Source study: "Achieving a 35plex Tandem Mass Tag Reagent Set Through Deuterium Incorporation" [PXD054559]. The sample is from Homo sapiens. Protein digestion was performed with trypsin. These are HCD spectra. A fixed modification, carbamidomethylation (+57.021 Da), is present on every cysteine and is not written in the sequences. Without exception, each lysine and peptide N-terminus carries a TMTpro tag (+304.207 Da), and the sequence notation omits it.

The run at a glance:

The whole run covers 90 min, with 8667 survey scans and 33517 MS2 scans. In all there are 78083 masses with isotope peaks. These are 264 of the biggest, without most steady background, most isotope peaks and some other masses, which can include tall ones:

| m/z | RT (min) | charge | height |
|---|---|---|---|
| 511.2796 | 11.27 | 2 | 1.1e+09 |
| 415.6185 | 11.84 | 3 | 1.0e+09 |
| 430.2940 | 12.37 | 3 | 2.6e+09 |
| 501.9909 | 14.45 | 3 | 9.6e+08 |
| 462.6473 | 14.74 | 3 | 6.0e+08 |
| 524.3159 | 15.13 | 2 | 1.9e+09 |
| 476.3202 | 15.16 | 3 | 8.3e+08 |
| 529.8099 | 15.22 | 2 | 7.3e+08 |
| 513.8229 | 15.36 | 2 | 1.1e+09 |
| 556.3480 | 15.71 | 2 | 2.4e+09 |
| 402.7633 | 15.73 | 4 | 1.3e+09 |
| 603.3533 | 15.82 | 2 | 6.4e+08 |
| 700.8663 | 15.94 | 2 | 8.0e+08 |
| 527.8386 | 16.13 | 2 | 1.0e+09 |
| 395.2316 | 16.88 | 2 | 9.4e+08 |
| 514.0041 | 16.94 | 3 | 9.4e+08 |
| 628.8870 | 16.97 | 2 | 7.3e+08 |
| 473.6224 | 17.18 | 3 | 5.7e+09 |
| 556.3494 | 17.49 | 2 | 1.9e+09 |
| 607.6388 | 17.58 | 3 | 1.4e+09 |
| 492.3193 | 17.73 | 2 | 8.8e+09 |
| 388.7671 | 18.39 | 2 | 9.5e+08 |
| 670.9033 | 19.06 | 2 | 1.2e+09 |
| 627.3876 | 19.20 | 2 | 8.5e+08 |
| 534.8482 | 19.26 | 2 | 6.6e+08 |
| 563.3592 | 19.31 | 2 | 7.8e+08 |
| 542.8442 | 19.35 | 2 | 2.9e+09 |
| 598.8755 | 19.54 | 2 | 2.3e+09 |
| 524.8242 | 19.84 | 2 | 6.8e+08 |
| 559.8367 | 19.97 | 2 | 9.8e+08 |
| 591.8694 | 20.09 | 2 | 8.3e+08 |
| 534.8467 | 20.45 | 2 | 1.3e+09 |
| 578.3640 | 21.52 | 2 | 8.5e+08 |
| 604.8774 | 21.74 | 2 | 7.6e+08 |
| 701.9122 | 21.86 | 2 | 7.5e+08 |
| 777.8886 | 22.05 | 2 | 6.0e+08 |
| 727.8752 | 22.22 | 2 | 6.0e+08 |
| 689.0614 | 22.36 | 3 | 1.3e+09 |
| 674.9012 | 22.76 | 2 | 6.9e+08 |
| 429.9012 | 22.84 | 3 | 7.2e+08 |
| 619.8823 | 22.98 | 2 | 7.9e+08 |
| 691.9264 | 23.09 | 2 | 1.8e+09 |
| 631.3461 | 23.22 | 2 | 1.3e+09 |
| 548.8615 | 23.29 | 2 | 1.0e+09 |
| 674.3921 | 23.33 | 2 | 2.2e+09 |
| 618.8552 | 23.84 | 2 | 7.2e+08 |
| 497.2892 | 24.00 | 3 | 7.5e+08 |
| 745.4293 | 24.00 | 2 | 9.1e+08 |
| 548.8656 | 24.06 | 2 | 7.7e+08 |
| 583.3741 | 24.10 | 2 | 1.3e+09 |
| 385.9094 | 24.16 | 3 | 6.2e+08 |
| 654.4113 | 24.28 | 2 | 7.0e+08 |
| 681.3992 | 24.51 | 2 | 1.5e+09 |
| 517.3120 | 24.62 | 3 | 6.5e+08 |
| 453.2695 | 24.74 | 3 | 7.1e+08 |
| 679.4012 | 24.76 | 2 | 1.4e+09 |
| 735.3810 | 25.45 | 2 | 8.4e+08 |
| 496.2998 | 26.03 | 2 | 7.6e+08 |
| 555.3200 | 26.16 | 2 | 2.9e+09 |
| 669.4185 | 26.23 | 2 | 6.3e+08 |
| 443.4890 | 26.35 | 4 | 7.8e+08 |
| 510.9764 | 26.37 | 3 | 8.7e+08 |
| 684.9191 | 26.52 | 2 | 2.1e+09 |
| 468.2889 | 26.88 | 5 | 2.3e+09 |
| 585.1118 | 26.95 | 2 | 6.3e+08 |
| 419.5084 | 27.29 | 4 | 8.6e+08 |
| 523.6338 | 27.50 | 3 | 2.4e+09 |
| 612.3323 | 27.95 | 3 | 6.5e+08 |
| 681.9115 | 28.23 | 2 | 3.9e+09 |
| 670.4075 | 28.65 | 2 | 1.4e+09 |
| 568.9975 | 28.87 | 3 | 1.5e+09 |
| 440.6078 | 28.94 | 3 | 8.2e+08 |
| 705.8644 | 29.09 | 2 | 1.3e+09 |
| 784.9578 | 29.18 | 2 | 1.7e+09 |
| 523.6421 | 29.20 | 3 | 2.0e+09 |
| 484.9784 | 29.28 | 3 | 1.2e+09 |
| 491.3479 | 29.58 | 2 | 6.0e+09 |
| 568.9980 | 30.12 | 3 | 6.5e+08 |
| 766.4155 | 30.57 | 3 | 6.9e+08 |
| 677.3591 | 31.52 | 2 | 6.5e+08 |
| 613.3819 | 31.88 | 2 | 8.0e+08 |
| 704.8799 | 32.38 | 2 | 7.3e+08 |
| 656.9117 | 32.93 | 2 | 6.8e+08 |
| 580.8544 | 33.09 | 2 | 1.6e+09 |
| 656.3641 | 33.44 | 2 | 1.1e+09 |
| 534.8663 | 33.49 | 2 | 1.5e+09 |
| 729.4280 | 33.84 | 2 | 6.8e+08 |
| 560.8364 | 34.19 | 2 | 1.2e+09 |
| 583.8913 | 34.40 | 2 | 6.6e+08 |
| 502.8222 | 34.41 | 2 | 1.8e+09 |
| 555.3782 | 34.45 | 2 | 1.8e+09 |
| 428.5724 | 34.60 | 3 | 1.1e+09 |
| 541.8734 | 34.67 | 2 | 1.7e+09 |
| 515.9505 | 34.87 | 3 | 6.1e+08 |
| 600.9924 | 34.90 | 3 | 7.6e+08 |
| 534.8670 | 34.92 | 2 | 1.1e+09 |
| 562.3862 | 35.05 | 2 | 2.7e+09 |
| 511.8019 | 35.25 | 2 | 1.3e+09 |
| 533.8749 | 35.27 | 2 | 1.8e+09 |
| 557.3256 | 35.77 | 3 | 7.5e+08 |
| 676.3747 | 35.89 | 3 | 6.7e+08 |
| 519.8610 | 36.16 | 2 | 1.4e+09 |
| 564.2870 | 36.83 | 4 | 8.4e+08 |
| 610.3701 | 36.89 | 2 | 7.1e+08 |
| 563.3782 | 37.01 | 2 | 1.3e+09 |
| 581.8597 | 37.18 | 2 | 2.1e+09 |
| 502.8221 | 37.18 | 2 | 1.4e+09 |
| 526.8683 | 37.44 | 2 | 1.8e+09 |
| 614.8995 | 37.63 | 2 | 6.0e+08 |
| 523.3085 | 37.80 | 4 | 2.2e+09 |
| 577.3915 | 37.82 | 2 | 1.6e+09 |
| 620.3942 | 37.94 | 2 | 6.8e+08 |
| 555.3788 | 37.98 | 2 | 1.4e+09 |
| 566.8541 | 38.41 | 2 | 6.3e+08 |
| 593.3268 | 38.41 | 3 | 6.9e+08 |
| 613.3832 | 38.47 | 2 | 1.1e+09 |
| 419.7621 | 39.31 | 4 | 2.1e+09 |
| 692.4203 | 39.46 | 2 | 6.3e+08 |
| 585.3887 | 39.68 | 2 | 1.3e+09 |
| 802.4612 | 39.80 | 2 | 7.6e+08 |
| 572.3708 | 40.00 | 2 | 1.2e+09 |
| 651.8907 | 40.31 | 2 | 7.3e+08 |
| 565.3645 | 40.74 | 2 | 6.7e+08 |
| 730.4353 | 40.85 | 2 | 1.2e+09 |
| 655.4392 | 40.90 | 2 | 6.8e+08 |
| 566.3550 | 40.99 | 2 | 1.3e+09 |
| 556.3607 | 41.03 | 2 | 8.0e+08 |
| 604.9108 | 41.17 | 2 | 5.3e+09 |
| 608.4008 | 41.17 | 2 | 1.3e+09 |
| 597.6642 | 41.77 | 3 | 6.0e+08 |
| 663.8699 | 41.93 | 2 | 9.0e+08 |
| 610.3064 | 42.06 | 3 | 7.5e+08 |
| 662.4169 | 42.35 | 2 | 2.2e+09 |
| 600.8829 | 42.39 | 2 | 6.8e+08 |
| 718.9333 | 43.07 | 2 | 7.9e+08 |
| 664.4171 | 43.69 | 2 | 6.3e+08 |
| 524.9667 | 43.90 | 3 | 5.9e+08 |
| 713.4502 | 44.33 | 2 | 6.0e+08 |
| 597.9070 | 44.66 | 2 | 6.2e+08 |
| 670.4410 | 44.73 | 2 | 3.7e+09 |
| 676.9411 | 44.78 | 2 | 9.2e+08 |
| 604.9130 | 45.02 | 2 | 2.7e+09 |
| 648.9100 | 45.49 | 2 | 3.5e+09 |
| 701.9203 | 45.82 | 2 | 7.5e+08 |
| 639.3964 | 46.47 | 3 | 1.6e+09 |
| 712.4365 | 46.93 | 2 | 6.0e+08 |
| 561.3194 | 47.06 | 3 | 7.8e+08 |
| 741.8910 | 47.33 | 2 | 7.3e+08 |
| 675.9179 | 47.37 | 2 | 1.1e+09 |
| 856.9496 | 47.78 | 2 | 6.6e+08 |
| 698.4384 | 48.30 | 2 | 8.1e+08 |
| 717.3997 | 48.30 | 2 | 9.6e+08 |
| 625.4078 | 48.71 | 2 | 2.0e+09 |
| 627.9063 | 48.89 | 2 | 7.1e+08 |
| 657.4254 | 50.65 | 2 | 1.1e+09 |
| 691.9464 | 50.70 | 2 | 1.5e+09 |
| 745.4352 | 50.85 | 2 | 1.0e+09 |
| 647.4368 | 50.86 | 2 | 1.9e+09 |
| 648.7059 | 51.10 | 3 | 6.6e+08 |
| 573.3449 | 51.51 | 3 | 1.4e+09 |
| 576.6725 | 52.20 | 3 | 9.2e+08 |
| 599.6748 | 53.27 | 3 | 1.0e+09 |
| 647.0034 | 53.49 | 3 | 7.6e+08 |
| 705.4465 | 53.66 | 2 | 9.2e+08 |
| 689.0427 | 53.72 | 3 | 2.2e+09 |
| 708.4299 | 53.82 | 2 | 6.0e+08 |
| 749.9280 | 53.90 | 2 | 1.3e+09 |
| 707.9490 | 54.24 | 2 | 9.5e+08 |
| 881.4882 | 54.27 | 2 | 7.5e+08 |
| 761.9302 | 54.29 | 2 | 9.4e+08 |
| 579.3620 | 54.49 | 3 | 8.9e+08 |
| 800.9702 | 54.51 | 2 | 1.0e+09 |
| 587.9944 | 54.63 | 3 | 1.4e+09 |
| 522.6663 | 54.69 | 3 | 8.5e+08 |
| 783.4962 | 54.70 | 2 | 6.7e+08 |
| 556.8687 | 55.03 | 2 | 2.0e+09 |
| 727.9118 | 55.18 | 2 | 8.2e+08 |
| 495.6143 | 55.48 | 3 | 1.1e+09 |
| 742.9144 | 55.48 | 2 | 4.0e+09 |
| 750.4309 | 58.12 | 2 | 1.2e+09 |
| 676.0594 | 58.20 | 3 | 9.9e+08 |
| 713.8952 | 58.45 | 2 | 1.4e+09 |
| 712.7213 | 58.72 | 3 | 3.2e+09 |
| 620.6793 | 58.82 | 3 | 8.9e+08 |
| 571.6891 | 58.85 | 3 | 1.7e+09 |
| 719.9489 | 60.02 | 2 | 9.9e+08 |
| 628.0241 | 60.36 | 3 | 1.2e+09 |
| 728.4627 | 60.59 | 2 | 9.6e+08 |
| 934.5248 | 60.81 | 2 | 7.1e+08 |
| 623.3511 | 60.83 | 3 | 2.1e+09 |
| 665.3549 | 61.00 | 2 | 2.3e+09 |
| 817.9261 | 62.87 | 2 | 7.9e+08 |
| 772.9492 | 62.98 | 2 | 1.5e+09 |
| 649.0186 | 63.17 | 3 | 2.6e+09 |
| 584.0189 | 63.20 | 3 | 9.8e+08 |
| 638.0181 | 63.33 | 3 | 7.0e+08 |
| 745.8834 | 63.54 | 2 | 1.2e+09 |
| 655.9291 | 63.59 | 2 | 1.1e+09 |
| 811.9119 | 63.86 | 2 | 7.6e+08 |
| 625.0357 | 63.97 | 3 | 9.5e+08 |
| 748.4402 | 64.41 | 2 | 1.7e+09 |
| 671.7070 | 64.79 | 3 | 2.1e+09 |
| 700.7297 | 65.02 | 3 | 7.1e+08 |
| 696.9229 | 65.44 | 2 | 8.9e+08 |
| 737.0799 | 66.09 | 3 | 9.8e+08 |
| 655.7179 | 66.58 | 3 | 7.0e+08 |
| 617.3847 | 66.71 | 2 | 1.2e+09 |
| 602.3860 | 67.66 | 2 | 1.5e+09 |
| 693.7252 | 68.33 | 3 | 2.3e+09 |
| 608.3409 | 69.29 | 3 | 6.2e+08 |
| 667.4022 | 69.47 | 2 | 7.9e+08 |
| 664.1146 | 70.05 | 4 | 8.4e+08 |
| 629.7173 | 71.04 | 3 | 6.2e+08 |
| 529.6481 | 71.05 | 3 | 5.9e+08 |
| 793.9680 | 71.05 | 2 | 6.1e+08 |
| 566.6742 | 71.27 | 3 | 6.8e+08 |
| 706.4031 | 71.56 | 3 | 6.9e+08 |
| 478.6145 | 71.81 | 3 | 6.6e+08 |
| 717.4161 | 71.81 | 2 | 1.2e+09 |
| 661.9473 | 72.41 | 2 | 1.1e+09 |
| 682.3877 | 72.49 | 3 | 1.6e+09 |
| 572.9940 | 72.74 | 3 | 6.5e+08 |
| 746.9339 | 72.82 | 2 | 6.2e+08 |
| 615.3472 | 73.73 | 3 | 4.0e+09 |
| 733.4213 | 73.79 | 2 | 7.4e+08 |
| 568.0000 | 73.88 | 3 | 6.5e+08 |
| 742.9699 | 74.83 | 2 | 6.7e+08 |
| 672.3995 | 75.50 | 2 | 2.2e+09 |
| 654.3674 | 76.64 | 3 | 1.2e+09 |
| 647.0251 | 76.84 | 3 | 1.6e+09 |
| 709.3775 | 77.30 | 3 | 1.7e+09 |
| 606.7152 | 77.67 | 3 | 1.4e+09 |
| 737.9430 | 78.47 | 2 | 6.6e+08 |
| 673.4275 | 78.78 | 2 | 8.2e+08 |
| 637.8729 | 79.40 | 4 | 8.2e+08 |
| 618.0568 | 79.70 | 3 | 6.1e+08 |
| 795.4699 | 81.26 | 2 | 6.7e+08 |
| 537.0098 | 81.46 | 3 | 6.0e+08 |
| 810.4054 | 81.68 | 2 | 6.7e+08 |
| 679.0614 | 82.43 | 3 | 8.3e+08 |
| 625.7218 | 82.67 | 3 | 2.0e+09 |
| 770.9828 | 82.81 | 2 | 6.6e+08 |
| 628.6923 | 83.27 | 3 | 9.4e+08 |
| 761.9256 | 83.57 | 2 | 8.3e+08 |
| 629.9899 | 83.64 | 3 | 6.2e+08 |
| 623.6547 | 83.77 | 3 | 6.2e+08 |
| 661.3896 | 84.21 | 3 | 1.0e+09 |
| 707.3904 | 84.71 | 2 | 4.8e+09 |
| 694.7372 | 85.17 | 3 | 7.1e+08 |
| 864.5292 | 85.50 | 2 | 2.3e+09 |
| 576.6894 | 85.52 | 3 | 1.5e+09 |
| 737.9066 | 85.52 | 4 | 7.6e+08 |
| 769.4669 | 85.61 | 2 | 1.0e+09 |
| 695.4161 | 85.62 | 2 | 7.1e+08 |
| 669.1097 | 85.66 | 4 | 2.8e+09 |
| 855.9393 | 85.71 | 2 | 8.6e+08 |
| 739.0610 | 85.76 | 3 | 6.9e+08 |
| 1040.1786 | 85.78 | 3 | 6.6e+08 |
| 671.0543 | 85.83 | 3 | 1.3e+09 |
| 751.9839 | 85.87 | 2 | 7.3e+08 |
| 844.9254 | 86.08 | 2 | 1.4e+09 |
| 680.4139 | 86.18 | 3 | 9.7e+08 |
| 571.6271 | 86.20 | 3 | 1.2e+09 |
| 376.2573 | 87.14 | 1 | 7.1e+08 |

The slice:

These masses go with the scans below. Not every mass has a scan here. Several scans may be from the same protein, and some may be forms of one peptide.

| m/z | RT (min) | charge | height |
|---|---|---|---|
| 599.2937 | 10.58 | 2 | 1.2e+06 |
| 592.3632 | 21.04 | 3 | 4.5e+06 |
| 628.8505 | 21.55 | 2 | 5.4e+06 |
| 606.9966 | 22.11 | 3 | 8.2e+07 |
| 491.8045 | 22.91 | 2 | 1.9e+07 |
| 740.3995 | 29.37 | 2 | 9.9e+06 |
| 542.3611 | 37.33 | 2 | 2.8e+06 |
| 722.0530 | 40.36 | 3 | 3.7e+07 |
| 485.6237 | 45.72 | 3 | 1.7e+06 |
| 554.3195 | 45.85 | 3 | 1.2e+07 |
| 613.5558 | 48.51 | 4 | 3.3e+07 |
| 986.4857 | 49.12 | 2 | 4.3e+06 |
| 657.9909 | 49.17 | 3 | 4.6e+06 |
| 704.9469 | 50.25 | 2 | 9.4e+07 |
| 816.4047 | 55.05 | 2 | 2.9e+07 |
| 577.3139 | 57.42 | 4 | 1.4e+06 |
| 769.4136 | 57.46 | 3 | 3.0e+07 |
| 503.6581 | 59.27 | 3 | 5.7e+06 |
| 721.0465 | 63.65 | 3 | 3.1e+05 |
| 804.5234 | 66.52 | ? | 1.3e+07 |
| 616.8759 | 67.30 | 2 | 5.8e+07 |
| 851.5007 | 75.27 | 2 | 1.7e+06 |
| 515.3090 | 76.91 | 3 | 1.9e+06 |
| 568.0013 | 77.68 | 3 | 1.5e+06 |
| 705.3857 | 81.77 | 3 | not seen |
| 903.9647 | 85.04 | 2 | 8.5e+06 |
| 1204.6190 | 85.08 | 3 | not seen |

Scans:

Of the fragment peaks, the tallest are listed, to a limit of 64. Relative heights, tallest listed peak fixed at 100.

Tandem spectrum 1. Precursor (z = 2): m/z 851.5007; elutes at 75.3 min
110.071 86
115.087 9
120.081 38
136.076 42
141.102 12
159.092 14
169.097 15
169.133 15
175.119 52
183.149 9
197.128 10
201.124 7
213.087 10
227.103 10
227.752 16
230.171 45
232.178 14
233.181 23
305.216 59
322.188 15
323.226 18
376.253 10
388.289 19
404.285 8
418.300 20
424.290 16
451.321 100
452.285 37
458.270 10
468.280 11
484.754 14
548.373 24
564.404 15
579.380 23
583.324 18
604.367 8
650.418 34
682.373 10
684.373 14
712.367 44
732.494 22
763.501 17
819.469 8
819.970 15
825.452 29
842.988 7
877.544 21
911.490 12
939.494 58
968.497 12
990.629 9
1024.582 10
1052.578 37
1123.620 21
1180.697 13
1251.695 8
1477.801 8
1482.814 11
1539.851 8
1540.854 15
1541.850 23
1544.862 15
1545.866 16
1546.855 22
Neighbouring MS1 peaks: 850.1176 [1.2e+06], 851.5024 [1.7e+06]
Possible identities: {"FMELNLAQK": 0.99}
Peak annotations: 120.081 [imm(F)], 305.216 [tag ion], 424.290 [a1+], 451.321 [y1+], 452.285 [b1+], 579.380 [y2+], 583.324 [b2+], 650.418 [y3+], 684.373 [a3+], 712.367 [b3+], 763.501 [y4+], 825.452 [b4+], 842.988 [prec-NH3++], 877.544 [y5+], 939.494 [b5+], 990.629 [y6+], 1024.582 [a6+], 1052.578 [b6+], 1123.620 [b7+]

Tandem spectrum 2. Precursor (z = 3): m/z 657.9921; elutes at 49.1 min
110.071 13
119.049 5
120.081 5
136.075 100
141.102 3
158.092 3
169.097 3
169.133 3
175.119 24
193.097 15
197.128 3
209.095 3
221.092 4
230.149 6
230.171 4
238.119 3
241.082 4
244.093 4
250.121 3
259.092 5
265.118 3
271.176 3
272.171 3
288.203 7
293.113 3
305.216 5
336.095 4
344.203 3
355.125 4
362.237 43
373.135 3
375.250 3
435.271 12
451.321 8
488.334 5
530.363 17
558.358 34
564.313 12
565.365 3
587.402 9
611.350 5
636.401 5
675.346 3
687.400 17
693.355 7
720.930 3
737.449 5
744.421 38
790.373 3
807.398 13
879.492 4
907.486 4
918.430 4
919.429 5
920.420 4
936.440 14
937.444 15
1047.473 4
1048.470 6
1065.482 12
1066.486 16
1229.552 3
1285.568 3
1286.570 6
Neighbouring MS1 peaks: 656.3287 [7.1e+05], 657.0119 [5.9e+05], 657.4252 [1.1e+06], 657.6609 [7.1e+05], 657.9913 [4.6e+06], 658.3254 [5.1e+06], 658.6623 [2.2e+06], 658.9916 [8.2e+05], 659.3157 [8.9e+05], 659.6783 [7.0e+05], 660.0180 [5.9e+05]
Possible identities: {"GPVEGYEENEEFLR": 0.99}
Peak annotations: 120.081 [imm(F)], 136.075 [imm(Y)], 158.092 [y1-NH3+], 169.133 [int PV-CO], 175.119 [y1+], 193.097 [int GY-CO], 197.128 [int PV], 221.092 [int GY], 241.082 [int EE-H2O], 244.093 [int EN], 259.092 [int EE], 265.118 [int YE-CO], 271.176 [y2-NH3+], 288.203 [y2+], 293.113 [int YE], 305.216 [tag ion], 355.125 [int EEN-H2O], 362.237 [b1+], 373.135 [int EEN], 435.271 [y3+], 530.363 [a3+], 558.358 [b3+], 564.313 [y4+], 675.346 [y5-H2O+], 687.400 [b4+], 693.355 [y5+], 744.421 [b5+], 790.373 [y6-NH3+], 807.398 [y6+], 879.492 [a6+], 907.486 [b6+], 918.430 [y7-H2O+], 936.440 [y7+], 937.444 [y7+ M+1], 1047.473 [y8-H2O+], 1065.482 [y8+], 1066.486 [y8+ M+1], 1285.568 [y10+]

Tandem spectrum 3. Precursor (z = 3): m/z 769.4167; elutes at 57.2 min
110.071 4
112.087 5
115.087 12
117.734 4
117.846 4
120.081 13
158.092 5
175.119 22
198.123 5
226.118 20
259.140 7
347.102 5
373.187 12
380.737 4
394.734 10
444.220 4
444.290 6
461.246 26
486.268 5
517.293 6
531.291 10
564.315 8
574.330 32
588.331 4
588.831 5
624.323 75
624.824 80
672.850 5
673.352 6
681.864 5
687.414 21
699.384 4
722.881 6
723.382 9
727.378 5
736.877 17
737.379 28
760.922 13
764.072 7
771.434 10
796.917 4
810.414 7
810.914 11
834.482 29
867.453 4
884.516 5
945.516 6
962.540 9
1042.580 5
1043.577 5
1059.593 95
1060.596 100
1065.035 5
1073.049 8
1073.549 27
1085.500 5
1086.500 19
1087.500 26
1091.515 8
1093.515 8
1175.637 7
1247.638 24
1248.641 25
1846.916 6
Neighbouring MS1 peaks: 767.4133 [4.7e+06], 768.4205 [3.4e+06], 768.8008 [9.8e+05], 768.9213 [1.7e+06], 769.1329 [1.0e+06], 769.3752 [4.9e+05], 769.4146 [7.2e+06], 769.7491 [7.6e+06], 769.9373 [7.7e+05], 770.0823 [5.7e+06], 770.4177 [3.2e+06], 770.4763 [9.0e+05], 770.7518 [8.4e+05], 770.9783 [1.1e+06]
Possible identities: {"RPTEICADPQFIIGGATR": 0.99}
Peak annotations: 112.087 [imm(R-NH3)], 120.081 [imm(F)], 158.092 [y1-NH3+], 175.119 [y1+], 198.123 [int PQ-CO], 226.118 [int PQ], 259.140 [y2-NH3+], 347.102 [int CAD], 373.187 [int PQF], 394.734 [b4++], 444.220 [y5-NH3+], 461.246 [y5+], 486.268 [int PQFI], 531.291 [b6++], 574.330 [y6+], 624.323 [b8++], 624.824 [b8++ M+1], 672.850 [b9++], 673.352 [b9++ M+1], 687.414 [y7+], 736.877 [b10++], 737.379 [b10++ M+1], 771.434 [b4-NH3+], 810.414 [b11++], 810.914 [b11++ M+1], 834.482 [y8+], 884.516 [b5-NH3+], 945.516 [y9-NH3+], 962.540 [y9+], 1059.593 [y10+], 1060.596 [y10+ M+1], 1247.638 [b8+], 1248.641 [b8+ M+1]

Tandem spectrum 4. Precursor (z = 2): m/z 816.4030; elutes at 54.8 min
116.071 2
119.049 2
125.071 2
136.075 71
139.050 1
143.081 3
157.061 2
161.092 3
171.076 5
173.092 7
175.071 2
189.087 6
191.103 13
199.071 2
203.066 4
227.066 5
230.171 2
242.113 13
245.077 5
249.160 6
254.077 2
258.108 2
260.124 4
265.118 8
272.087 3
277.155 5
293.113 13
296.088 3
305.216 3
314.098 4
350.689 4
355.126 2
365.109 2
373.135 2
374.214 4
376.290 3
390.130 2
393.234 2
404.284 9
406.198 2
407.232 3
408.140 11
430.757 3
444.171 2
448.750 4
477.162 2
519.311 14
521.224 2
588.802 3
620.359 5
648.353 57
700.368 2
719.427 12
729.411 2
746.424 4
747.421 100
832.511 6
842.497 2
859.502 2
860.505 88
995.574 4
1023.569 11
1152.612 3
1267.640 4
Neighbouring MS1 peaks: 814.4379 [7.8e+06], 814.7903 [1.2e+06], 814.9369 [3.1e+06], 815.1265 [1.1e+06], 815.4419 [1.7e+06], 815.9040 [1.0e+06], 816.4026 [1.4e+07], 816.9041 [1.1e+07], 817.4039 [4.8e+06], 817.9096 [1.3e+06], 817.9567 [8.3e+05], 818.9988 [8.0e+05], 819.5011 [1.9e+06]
Possible identities: {"VDEVLYEDSSTA": 0.99}
Peak annotations: 136.075 [imm(Y)], 157.061 [int SS-H2O], 161.092 [int ST-CO], 171.076 [int ST-H2O], 173.092 [y2-H2O+], 175.071 [int SS], 189.087 [int ST], 191.103 [y2+], 203.066 [int DS], 227.066 [int DE-H2O], 245.077 [int DE], 249.160 [int LY-CO], 260.124 [y3-H2O+], 265.118 [int YE-CO], 277.155 [int LY], 293.113 [int YE], 305.216 [tag ion], 376.290 [a1+], 390.130 [int YED-H2O], 404.284 [b1+], 406.198 [int LYE], 408.140 [int YED], 519.311 [b2+], 521.224 [int LYED], 620.359 [a3+], 648.353 [b3+], 719.427 [a4+], 729.411 [b4-H2O+], 747.421 [b4+], 832.511 [a5+], 842.497 [b5-H2O+], 860.505 [b5+], 995.574 [a6+], 1023.569 [b6+], 1152.612 [b7+], 1267.640 [b8+]

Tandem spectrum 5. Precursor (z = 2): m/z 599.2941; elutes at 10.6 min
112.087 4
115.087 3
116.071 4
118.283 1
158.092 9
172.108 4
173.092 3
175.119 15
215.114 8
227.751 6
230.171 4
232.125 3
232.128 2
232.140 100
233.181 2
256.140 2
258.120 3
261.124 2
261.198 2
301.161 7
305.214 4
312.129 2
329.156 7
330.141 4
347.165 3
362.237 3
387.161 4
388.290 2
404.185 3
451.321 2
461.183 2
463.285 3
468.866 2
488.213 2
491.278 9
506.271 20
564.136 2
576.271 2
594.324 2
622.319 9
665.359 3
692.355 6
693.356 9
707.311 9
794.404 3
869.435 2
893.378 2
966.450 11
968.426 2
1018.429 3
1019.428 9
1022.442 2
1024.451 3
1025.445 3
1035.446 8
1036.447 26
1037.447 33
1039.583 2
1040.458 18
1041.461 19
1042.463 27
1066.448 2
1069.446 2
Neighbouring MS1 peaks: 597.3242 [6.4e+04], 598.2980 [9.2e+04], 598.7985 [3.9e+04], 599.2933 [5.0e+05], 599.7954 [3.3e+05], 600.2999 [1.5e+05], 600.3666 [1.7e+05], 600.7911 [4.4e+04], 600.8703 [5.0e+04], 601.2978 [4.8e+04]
Possible identities: {"GEMATGN[+0.9840]GR": 0.99}
Peak annotations: 112.087 [imm(R-NH3)], 158.092 [y1-NH3+], 173.092 [int AT], 175.119 [y1+], 215.114 [y2-NH3+], 232.140 [y2+], 305.214 [tag ion], 329.156 [y3-H2O+], 330.141 [y3-NH3+], 347.165 [y3+], 362.237 [b1+], 387.161 [y4-NH3+], 404.185 [y4+], 463.285 [a2+], 488.213 [y5-NH3+], 491.278 [b2+], 576.271 [y6+], 594.324 [a3+], 622.319 [b3+], 665.359 [a4+], 693.356 [b4+], 707.311 [y7+], 794.404 [b5+], 966.450 [b7+]

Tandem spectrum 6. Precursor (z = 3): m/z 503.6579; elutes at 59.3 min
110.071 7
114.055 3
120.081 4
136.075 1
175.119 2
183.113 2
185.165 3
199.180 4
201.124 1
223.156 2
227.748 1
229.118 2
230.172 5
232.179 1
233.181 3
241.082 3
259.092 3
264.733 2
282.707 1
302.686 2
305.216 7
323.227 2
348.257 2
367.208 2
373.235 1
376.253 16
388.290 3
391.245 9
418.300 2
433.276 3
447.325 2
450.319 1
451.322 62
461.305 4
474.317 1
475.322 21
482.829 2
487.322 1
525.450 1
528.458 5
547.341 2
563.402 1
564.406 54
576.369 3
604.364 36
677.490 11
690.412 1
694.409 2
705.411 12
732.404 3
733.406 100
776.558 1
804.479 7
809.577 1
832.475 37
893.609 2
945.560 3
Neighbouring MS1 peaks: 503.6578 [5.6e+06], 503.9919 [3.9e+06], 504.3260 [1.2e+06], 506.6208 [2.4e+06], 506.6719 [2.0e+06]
Possible identities: {"AVEEVILK": 0.99}
Peak annotations: 201.124 [int VE-CO], 229.118 [int VE], 241.082 [int EE-H2O], 259.092 [int EE], 282.707 [y2++], 305.216 [tag ion], 348.257 [a1+], 376.253 [b1+], 447.325 [a2+], 451.322 [y1+], 475.322 [b2+], 564.406 [y2+], 576.369 [a3+], 604.364 [b3+], 677.490 [y3+], 705.411 [a4+], 733.406 [b4+], 776.558 [y4+], 804.479 [a5+], 832.475 [b5+], 945.560 [b6+]

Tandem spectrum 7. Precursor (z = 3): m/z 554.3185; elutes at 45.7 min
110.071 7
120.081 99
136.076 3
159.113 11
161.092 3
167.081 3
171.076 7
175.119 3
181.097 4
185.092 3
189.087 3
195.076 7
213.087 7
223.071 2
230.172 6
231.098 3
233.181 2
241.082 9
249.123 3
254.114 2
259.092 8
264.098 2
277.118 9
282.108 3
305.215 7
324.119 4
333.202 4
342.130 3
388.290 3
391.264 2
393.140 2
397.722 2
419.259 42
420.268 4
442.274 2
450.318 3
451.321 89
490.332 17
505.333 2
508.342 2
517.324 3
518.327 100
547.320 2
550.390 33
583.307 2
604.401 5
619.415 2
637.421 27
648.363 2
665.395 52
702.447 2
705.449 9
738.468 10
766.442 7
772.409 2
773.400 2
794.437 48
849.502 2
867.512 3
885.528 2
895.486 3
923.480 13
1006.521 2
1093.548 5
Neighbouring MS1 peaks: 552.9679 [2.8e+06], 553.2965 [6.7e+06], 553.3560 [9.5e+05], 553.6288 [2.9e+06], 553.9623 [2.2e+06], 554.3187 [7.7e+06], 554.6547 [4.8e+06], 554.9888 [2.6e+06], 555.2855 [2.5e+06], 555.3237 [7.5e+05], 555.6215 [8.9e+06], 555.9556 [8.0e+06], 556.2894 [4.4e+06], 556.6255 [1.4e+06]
Possible identities: {"NVFEETSVK": 0.99}
Peak annotations: 120.081 [imm(F)], 161.092 [int TS-CO], 171.076 [int TS-H2O], 189.087 [int TS], 213.087 [int ET-H2O], 231.098 [int ET], 241.082 [int EE-H2O], 249.123 [int FE-CO], 259.092 [int EE], 277.118 [int FE], 305.215 [tag ion], 391.264 [a1+], 419.259 [b1+], 451.321 [y1+], 490.332 [a2+], 518.327 [b2+], 550.390 [y2+], 619.415 [y3-H2O+], 637.421 [y3+], 648.363 [b3-NH3+], 665.395 [b3+], 738.468 [y4+], 766.442 [a4+], 794.437 [b4+], 849.502 [y5-H2O+], 867.512 [y5+], 895.486 [a5+], 923.480 [b5+], 1006.521 [b6-H2O+], 1093.548 [b7-H2O+]

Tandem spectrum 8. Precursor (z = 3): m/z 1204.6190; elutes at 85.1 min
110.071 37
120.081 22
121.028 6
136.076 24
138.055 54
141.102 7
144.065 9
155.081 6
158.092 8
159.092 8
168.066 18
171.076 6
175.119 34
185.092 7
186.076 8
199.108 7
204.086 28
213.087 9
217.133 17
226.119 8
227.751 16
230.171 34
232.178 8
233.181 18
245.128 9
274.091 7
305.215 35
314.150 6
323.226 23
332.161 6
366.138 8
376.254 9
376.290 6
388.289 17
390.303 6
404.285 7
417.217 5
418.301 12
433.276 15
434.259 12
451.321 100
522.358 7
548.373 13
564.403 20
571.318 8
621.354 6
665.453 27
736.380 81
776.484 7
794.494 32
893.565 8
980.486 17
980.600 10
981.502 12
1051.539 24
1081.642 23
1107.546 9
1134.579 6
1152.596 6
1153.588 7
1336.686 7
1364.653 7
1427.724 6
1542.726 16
Possible identities: {"QSTDPFATSSTDPFSAANNSSITSVETLK": 0.99}
Peak annotations: 120.081 [imm(F)], 185.092 [int DP-CO], 213.087 [int DP], 217.133 [int PF-CO], 245.128 [int PF], 305.215 [tag ion], 314.150 [int PFS-H2O], 332.161 [int PFS], 433.276 [b1+], 451.321 [y1+], 564.403 [y2+], 621.354 [b3+], 665.453 [y3+], 736.380 [b4+], 776.484 [y4-H2O+], 794.494 [y4+], 893.565 [y5+], 980.600 [y6+], 1051.539 [b7+], 1081.642 [y7+], 1134.579 [b8-H2O+], 1152.596 [b8+], 1542.726 [b12+]

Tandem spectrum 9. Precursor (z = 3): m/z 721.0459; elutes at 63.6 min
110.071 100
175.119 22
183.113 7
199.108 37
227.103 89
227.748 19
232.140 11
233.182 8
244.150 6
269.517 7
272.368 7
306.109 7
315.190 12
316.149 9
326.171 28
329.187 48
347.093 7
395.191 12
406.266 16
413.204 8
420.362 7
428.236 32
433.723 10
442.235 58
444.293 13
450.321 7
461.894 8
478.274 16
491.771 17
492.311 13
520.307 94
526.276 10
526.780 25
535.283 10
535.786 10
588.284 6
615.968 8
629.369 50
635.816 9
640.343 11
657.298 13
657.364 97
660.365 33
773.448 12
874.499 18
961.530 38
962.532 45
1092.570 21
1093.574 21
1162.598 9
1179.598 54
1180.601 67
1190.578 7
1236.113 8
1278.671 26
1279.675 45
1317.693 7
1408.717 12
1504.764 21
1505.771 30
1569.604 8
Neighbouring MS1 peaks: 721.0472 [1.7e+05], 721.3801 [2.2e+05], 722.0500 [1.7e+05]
Possible identities: {"TNHPEVSMSTISEVLGR": 0.99}
Peak annotations: 110.071 [imm(H)], 175.119 [y1+], 199.108 [int PE-CO], 227.103 [int PE], 232.140 [y2+], 306.109 [int SMS], 316.149 [int EVS], 326.171 [int PEV], 329.187 [b3++], 406.266 [b1+], 413.204 [int PEVS], 433.723 [b5-NH3++], 442.235 [b5++], 444.293 [y4+], 491.771 [b6++], 492.311 [a2+], 520.307 [b2+], 526.276 [b7-H2O++], 535.283 [b7++], 535.786 [b7++ M+1], 629.369 [a3+], 640.343 [b3-NH3+], 657.364 [b3+], 660.365 [y6+], 773.448 [y7+], 874.499 [y8+], 961.530 [y9+], 962.532 [y9+ M+1], 1092.570 [y10+], 1093.574 [y10+ M+1], 1179.598 [y11+], 1180.601 [y11+ M+1], 1278.671 [y12+], 1504.764 [y14+], 1505.771 [y14+ M+1]

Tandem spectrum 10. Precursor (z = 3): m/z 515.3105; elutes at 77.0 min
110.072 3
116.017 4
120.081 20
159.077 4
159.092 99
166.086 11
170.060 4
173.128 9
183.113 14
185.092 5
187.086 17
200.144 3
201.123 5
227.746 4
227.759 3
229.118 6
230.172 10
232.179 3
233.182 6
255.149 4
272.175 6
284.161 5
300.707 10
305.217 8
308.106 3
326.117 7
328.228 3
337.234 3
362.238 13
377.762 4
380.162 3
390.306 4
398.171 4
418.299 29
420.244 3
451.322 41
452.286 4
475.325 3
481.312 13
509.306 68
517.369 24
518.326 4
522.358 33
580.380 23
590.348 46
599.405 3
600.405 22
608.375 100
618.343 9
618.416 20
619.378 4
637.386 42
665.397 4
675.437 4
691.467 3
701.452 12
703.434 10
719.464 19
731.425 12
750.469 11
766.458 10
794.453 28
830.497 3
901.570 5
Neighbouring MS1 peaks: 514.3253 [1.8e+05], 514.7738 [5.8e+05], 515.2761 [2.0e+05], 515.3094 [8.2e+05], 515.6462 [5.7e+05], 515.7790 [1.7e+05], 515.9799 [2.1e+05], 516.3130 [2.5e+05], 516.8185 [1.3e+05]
Possible identities: {"GFVWLDAK": 0.99}
Peak annotations: 120.081 [imm(F)], 159.092 [imm(W)], 201.123 [int LD-CO], 229.118 [int LD], 305.217 [tag ion], 362.238 [b1+], 451.322 [y1+], 481.312 [a2+], 509.306 [b2+], 522.358 [y2+], 580.380 [a3+], 608.375 [b3+], 619.378 [y3-H2O+], 637.386 [y3+], 750.469 [y4+], 766.458 [a4+], 794.453 [b4+]

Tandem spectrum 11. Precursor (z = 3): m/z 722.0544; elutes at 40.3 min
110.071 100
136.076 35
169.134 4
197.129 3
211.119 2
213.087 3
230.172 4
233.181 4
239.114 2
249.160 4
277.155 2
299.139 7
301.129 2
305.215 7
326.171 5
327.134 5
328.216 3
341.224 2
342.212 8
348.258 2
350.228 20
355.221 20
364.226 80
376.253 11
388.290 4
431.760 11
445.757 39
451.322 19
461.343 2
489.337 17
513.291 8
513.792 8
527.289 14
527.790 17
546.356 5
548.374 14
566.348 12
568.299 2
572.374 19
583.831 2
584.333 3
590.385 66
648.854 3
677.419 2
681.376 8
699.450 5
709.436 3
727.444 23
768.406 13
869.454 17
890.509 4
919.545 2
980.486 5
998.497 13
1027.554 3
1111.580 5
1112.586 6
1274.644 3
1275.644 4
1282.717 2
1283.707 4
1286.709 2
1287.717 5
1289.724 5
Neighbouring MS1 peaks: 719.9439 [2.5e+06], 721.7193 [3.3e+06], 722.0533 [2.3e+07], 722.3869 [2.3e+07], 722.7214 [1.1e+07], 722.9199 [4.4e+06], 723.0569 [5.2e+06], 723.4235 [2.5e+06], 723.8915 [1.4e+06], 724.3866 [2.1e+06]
Possible identities: {"AITHYYIETSDDK": 0.99}
Peak annotations: 110.071 [imm(H)], 136.076 [imm(Y)], 211.119 [int TH-CO], 239.114 [int TH], 249.160 [int YI-CO], 277.155 [int YI], 299.139 [int YY-CO], 301.129 [int HY], 305.215 [tag ion], 327.134 [int YY], 348.258 [a1+], 355.221 [b4-H2O++], 364.226 [b4++], 376.253 [b1+], 445.757 [b5++], 451.322 [y1+], 461.343 [a2+], 489.337 [b2+], 527.289 [b6++], 527.790 [b6++ M+1], 566.348 [y2+], 572.374 [b3-H2O+], 583.831 [b7++], 584.333 [b7++ M+1], 590.385 [b3+], 681.376 [y3+], 699.450 [a4+], 709.436 [b4-H2O+], 727.444 [b4+], 768.406 [y4+], 869.454 [y5+], 890.509 [b5+], 980.486 [y6-H2O+], 998.497 [y6+], 1111.580 [y7+], 1112.586 [y7+ M+1], 1274.644 [y8+], 1275.644 [y8+ M+1]

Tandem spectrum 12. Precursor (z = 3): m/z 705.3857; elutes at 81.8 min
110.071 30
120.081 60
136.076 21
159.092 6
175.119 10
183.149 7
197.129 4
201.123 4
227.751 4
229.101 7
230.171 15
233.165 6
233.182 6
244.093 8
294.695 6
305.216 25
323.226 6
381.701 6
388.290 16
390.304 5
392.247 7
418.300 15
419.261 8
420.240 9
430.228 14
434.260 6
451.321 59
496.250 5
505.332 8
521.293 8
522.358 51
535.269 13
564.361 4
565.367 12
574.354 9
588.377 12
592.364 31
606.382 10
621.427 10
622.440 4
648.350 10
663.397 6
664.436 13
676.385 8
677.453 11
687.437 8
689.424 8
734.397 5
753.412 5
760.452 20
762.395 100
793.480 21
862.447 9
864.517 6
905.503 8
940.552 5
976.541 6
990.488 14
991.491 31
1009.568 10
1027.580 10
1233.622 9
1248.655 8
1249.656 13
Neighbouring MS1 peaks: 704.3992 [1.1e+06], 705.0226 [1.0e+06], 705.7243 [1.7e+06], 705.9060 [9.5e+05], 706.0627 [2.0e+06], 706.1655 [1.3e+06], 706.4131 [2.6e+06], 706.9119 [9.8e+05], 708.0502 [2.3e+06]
Possible identities: {"N[+0.9840]DLNPMFLDQVAK": 0.98}
Peak annotations: 120.081 [imm(F)], 305.216 [tag ion], 392.247 [a1+], 420.240 [b1+], 451.321 [y1+], 505.332 [y2-NH3+], 522.358 [y2+], 535.269 [b2+], 621.427 [y3+], 648.350 [b3+], 734.397 [a4+], 762.395 [b4+], 864.517 [y5+], 990.488 [b6+], 1233.622 [b8-NH3+]

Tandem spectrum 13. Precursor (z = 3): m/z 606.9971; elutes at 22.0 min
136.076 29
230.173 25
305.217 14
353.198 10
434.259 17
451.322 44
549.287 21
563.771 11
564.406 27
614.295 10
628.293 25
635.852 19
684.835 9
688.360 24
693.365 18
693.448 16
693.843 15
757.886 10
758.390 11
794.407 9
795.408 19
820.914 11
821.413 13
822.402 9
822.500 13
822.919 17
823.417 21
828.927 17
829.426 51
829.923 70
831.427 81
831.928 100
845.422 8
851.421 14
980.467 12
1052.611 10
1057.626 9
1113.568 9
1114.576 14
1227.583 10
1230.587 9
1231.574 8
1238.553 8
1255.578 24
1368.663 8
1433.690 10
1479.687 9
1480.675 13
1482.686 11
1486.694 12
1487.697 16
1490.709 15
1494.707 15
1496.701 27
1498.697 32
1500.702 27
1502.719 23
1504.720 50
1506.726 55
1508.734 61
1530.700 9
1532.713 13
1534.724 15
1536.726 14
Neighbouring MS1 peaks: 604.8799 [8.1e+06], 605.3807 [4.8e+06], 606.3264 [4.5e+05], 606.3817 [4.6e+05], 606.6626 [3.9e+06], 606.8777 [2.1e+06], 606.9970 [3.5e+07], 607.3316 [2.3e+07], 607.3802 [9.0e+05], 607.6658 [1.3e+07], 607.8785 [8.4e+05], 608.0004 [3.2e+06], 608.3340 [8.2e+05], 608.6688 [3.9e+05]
Possible identities: {"EDRYEEEIK": 0.99}
Peak annotations: 136.076 [imm(Y)], 305.217 [tag ion], 353.198 [b3++], 434.259 [b1+], 451.322 [y1+], 549.287 [b2+], 563.771 [b6++], 564.406 [y2+], 628.293 [b7++], 635.852 [y7++], 684.835 [b8++], 688.360 [b3-NH3+], 693.365 [y8++], 693.448 [y3+], 822.500 [y4+], 851.421 [b4-NH3+], 980.467 [b5-NH3+], 1227.583 [a7+], 1238.553 [b7-NH3+], 1255.578 [b7+], 1368.663 [b8+]

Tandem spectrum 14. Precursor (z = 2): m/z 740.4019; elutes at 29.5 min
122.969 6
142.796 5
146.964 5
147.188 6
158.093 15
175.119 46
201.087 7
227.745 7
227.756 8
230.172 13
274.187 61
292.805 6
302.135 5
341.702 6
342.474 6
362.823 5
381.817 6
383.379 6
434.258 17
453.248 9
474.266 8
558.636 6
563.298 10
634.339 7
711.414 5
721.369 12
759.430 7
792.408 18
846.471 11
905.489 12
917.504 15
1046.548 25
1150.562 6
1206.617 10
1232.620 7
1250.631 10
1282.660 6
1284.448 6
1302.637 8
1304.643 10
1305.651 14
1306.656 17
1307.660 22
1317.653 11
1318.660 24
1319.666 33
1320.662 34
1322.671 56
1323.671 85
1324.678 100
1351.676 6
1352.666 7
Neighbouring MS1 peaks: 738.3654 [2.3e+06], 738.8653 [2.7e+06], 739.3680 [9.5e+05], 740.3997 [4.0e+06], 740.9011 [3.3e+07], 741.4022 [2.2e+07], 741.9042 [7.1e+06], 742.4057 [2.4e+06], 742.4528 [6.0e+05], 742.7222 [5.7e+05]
Possible identities: {"EEASALTAEVR": 0.99}
Peak annotations: 158.093 [y1-NH3+], 175.119 [y1+], 274.187 [y2+], 302.135 [int TAE], 434.258 [b1+], 474.266 [y4+], 563.298 [b2+], 634.339 [b3+], 721.369 [b4+], 759.430 [y7+], 792.408 [b5+], 846.471 [y8+], 905.489 [b6+], 917.504 [y9+], 1046.548 [y10+], 1206.617 [b9+]

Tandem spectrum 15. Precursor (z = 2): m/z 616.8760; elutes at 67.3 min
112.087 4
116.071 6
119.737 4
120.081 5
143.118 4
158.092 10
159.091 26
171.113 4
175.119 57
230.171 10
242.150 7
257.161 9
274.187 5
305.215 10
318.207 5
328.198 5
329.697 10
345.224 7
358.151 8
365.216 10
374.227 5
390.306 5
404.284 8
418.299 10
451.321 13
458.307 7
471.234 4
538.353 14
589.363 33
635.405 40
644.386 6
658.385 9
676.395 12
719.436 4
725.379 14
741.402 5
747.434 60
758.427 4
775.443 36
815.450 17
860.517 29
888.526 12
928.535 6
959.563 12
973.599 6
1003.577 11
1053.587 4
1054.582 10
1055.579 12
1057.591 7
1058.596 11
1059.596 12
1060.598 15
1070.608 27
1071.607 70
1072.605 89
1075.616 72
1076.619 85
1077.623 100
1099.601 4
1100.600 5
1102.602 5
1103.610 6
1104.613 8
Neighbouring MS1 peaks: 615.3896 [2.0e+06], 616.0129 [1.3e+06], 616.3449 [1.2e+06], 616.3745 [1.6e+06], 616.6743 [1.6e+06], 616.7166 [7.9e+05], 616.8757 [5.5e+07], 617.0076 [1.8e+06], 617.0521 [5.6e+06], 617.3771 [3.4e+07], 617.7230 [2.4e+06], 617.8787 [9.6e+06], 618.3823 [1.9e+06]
Possible identities: {"LGNWLAVR": 0.99}
Peak annotations: 112.087 [imm(R-NH3)], 158.092 [y1-NH3+], 159.091 [imm(W)], 175.119 [y1+], 257.161 [y2-NH3+], 274.187 [y2+], 305.215 [tag ion], 328.198 [y3-NH3+], 345.224 [y3+], 358.151 [int GNW], 390.306 [a1+], 418.299 [b1+], 458.307 [y4+], 471.234 [int GNWL], 589.363 [b3+], 644.386 [y5+], 741.402 [y6-NH3+], 758.427 [y6+], 775.443 [b4+], 815.450 [y7+], 888.526 [b5+], 959.563 [b6+]
Another precursor seems to contribute: VNGTAIIQLPSK, 3+, precursor 617.05. Ions: 451.321 [y1+], 538.353 [y2+], 635.405 [y3+], 676.395 [b4+], 747.434 [b5+], 860.517 [b6+], 973.599 [b7+]

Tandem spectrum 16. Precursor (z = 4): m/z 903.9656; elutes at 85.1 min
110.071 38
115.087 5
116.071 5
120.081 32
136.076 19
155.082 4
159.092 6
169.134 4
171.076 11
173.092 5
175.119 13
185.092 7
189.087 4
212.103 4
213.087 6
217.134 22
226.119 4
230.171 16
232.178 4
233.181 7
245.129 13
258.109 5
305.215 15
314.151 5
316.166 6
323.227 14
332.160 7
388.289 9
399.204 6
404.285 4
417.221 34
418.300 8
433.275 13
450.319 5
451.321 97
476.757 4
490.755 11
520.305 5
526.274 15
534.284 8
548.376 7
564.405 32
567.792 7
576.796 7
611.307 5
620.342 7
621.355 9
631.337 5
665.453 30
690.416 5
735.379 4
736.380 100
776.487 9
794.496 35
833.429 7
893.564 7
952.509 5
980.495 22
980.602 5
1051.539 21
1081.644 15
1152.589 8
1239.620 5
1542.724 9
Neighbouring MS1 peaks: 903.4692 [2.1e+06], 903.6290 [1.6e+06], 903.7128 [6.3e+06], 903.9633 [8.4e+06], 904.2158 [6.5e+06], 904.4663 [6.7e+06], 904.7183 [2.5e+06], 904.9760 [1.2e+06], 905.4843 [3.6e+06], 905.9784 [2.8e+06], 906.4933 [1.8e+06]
Possible identities: {"QSTDPFATSSTDPFSAANNSSITSVETLK isolated at M+1": 0.95}
Peak annotations: 120.081 [imm(F)], 155.082 [int AT-H2O], 171.076 [int ST-H2O], 173.092 [int AT], 185.092 [int DP-CO], 189.087 [int ST], 213.087 [int DP], 217.134 [int PF-CO], 245.129 [int PF], 305.215 [tag ion], 314.151 [int PFS-H2O], 316.166 [int PFA], 332.160 [int PFS], 433.275 [b1+], 451.321 [y1+], 520.305 [b2+], 564.405 [y2+], 621.355 [b3+], 665.453 [y3+], 736.380 [b4+], 776.487 [y4-H2O+], 794.496 [y4+], 833.429 [b5+], 893.564 [y5+], 952.509 [a6+], 980.495 [b6+], 980.602 [y6+], 1051.539 [b7+], 1081.644 [y7+], 1152.589 [b8+], 1239.620 [b9+], 1542.724 [b12+]

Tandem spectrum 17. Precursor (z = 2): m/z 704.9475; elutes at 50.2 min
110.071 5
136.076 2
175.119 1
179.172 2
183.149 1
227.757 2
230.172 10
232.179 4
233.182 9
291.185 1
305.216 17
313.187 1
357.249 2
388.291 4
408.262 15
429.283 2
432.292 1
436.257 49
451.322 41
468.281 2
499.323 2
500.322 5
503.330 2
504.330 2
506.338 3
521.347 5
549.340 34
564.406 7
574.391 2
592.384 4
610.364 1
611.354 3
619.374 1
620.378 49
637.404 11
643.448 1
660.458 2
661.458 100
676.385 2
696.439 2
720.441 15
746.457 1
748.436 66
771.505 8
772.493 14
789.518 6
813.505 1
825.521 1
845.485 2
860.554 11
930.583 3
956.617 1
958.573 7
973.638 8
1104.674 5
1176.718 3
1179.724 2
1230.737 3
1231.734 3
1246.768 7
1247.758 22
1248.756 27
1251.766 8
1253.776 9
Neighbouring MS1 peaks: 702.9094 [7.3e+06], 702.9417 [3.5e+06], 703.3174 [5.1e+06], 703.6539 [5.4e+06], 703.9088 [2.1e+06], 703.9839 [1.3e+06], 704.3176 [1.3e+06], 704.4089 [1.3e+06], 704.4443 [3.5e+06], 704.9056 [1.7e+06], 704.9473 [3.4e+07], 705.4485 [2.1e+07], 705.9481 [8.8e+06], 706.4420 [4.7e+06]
Possible identities: {"MLAQPLK": 0.99}
Peak annotations: 305.216 [tag ion], 313.187 [int LAQ], 408.262 [a1+], 436.257 [b1+], 451.322 [y1+], 521.347 [a2+], 549.340 [b2+], 564.406 [y2+], 592.384 [a3+], 620.378 [b3+], 643.448 [y3-H2O+], 661.458 [y3+], 696.439 [prec-NH3++], 720.441 [a4+], 748.436 [b4+], 771.505 [y4-H2O+], 772.493 [y4-NH3+], 789.518 [y4+], 845.485 [b5+], 860.554 [y5+], 930.583 [a6+], 956.617 [y6-NH3+], 958.573 [b6+], 973.638 [y6+]

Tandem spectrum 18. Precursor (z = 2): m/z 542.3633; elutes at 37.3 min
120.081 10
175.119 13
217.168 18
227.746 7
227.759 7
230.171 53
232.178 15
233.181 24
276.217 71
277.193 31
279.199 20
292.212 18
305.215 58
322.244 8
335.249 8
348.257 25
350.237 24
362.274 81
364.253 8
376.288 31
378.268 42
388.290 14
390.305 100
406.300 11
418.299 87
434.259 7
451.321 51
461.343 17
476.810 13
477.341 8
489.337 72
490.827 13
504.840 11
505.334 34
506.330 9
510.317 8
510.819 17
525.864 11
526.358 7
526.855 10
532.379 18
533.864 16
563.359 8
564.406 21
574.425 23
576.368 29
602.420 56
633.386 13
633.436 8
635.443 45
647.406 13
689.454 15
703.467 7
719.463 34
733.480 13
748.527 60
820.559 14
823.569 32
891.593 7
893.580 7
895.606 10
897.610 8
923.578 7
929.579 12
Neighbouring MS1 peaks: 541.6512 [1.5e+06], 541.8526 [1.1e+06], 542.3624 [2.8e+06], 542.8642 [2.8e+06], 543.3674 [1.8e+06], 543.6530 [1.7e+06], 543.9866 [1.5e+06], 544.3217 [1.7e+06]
Possible identities: no confident match

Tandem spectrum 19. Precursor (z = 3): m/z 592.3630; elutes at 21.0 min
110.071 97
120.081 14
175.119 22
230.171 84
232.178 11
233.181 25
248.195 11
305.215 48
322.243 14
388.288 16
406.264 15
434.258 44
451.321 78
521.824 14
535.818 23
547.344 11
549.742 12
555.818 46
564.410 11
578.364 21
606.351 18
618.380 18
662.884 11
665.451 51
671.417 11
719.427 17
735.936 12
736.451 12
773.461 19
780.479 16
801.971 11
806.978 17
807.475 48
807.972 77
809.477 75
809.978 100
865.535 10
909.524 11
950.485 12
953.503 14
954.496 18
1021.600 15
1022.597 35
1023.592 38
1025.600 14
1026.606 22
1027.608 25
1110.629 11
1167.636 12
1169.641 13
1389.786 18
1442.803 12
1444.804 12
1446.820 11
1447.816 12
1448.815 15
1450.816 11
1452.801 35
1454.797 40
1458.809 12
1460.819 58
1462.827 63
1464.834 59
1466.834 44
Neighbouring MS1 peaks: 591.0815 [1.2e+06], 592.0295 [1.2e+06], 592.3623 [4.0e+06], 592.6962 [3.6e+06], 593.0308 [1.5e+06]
Possible identities: {"EKEDTIK": 0.99}
Peak annotations: 305.215 [tag ion], 406.264 [a1+], 434.258 [b1+], 451.321 [y1+], 555.818 [b4++], 564.410 [y2+], 606.351 [b5++], 662.884 [b6++], 665.451 [y3+], 671.417 [y6++], 780.479 [y4+], 909.524 [y5+], 1110.629 [b4+]

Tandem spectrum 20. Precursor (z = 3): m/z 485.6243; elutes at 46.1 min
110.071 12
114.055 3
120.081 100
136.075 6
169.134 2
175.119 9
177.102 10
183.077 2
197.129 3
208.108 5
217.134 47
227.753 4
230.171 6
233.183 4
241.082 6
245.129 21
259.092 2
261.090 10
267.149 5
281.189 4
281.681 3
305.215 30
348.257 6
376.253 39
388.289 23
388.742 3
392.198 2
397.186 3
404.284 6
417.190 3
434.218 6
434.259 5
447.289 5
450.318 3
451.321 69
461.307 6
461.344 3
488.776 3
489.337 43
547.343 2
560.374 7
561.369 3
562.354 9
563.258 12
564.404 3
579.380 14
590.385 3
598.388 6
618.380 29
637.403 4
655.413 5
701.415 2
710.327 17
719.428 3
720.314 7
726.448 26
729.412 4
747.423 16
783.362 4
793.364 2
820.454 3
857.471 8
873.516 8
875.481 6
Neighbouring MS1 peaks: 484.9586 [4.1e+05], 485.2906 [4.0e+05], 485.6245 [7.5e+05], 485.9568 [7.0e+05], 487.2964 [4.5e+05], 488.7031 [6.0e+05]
Possible identities: {"ALEE[-18.0106]AGFK": 0.90}
Peak annotations: 120.081 [imm(F)], 183.077 [int E[-18.0106]A], 241.082 [int EE[-18.0106]], 305.215 [tag ion], 348.257 [a1+], 376.253 [b1+], 451.321 [y1+], 461.344 [a2+], 489.337 [b2+], 590.385 [a3+], 598.388 [y2+], 618.380 [b3+], 637.403 [y3-H2O+], 655.413 [y3+], 701.415 [a4+], 726.448 [y4+], 729.412 [b4+], 820.454 [y5-NH3+], 857.471 [b6+]

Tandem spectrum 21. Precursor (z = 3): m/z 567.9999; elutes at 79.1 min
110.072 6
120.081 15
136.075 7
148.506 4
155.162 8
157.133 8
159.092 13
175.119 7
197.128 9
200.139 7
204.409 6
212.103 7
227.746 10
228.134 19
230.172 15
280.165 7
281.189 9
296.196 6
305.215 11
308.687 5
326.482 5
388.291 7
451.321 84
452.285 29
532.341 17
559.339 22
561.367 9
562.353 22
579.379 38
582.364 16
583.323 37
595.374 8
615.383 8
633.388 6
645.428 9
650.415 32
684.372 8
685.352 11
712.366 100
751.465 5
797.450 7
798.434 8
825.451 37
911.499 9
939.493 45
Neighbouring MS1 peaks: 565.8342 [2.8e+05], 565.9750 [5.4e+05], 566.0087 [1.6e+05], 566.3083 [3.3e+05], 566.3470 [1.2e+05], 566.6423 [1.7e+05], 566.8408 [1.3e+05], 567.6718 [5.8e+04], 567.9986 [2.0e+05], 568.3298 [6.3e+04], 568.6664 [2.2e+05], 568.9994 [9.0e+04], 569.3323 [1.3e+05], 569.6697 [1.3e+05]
Same neutral mass as scan 1, in a different charge state, but 4 min later. Recurring here: that scan's b1+, b2+, b3+, b4+, b5+, y1+, y2+ and y3+.
Possible identities: {"FMELNLAQK": 0.99}
Peak annotations: 120.081 [imm(F)], 200.139 [int LN-CO], 228.134 [int LN], 305.215 [tag ion], 451.321 [y1+], 452.285 [b1+], 561.367 [y2-H2O+], 562.353 [y2-NH3+], 579.379 [y2+], 583.323 [b2+], 633.388 [y3-NH3+], 650.415 [y3+], 684.372 [a3+], 712.366 [b3+], 825.451 [b4+], 911.499 [a5+], 939.493 [b5+]

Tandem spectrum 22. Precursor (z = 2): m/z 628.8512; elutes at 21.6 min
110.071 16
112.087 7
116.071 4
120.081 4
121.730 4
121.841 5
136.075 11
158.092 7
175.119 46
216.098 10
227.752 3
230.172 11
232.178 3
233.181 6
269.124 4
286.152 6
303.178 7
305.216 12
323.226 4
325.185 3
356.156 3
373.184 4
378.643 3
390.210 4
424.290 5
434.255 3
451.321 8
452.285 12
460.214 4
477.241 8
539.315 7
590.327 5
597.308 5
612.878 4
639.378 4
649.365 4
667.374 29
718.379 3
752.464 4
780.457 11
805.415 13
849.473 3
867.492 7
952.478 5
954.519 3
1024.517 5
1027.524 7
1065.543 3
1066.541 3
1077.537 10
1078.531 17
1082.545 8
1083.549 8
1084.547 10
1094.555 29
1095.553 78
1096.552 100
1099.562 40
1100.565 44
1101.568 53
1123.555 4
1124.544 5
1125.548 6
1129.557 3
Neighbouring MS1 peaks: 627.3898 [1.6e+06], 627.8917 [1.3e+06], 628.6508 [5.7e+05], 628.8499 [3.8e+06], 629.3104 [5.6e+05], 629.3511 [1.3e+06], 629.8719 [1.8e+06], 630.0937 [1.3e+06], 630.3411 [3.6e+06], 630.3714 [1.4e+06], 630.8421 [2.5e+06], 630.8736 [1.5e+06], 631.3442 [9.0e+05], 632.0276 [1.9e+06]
Possible identities: {"FSQISSQR": 0.99}
Peak annotations: 112.087 [imm(R-NH3)], 120.081 [imm(F)], 158.092 [y1-NH3+], 175.119 [y1+], 286.152 [y2-NH3+], 303.178 [y2+], 305.216 [tag ion], 373.184 [y3-NH3+], 390.210 [y3+], 424.290 [a1+], 452.285 [b1+], 460.214 [y4-NH3+], 477.241 [y4+], 539.315 [b2+], 590.327 [y5+], 639.378 [a3+], 649.365 [b3-H2O+], 667.374 [b3+], 718.379 [y6+], 752.464 [a4+], 780.457 [b4+], 805.415 [y7+], 849.473 [b5-H2O+], 867.492 [b5+], 954.519 [b6+], 1065.543 [b7-NH3+], 1066.541 [b7-NH3+ M+1]

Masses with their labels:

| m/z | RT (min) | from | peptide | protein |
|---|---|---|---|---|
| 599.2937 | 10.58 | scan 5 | GEMATGN[+0.9840]GR | VBP1 |
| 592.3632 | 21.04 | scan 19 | EKEDTIK | EPS15 |
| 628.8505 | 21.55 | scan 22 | FSQISSQR | TTF1 |
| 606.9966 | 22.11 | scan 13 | EDRYEEEIK | TPM1 |
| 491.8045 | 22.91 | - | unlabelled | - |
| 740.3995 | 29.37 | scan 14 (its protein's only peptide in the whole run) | EEASALTAEVR | ZKSCAN4 (rests on one peptide) |
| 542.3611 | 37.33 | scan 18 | unlabelled | - |
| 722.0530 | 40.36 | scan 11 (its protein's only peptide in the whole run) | AITHYYIETSDDK | FHIP2A (rests on one peptide) |
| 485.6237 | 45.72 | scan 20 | ALEE[-18.0106]AGFK | CAPN2 |
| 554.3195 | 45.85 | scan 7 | NVFEETSVK | EPS15 |
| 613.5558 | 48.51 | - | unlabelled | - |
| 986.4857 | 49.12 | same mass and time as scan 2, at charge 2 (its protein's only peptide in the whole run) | GPVEGYEENEEFLR | TRMT112 (rests on one peptide) |
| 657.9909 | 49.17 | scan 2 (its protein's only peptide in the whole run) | GPVEGYEENEEFLR | TRMT112 (rests on one peptide) |
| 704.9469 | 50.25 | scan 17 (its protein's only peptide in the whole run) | MLAQPLK | SHMT1 (rests on one peptide) |
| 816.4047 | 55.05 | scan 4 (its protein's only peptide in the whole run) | VDEVLYEDSSTA | MTHFS (rests on one peptide) |
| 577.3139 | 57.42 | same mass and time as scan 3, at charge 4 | RPTEICADPQFIIGGATR | CAPN2 |
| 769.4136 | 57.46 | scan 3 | RPTEICADPQFIIGGATR | CAPN2 |
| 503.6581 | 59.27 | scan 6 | AVEEVILK | TTF1 |
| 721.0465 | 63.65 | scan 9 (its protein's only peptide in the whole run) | TNHPEVSMSTISEVLGR | ZFAT (rests on one peptide) |
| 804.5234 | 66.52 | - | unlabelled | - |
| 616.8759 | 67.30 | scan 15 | LGNWLAVR | TJP2 |
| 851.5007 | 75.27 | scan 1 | FMELNLAQK | VBP1 |
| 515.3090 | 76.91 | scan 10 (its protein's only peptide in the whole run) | GFVWLDAK | SLC9A8 (rests on one peptide) |
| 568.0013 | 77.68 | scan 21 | FMELNLAQK | VBP1 |
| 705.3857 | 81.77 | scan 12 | N[+0.9840]DLNPMFLDQVAK | PLAA |
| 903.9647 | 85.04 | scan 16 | QSTDPFATSSTDPFSAANNSSITSVETLK isolated at M+1 | EPS15 |
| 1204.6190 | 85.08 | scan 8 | QSTDPFATSSTDPFSAANNSSITSVETLK | EPS15 |

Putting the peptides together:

- Scans 1, 5 and 21: 2 peptides of Prefoldin subunit 3 (VBP1, P61758). These scans cover residues 11-19 and 62-70 of its 197 residues.
- Scans 3 and 20: 2 peptides of Calpain-2 catalytic subunit (CAPN2, P17655). These scans cover residues 77-94 and 630-637 of its 700 residues.
- Scans 6 and 22: 2 peptides of Transcription termination factor 1 (TTF1, Q15361). These scans cover residues 657-664 and 680-687 of its 905 residues.
- Scans 7, 8, 16 and 19: 3 peptides of Epidermal growth factor receptor substrate 15 (EPS15, P42566). These scans cover residues 358-364, 661-689 and 755-763 of its 896 residues.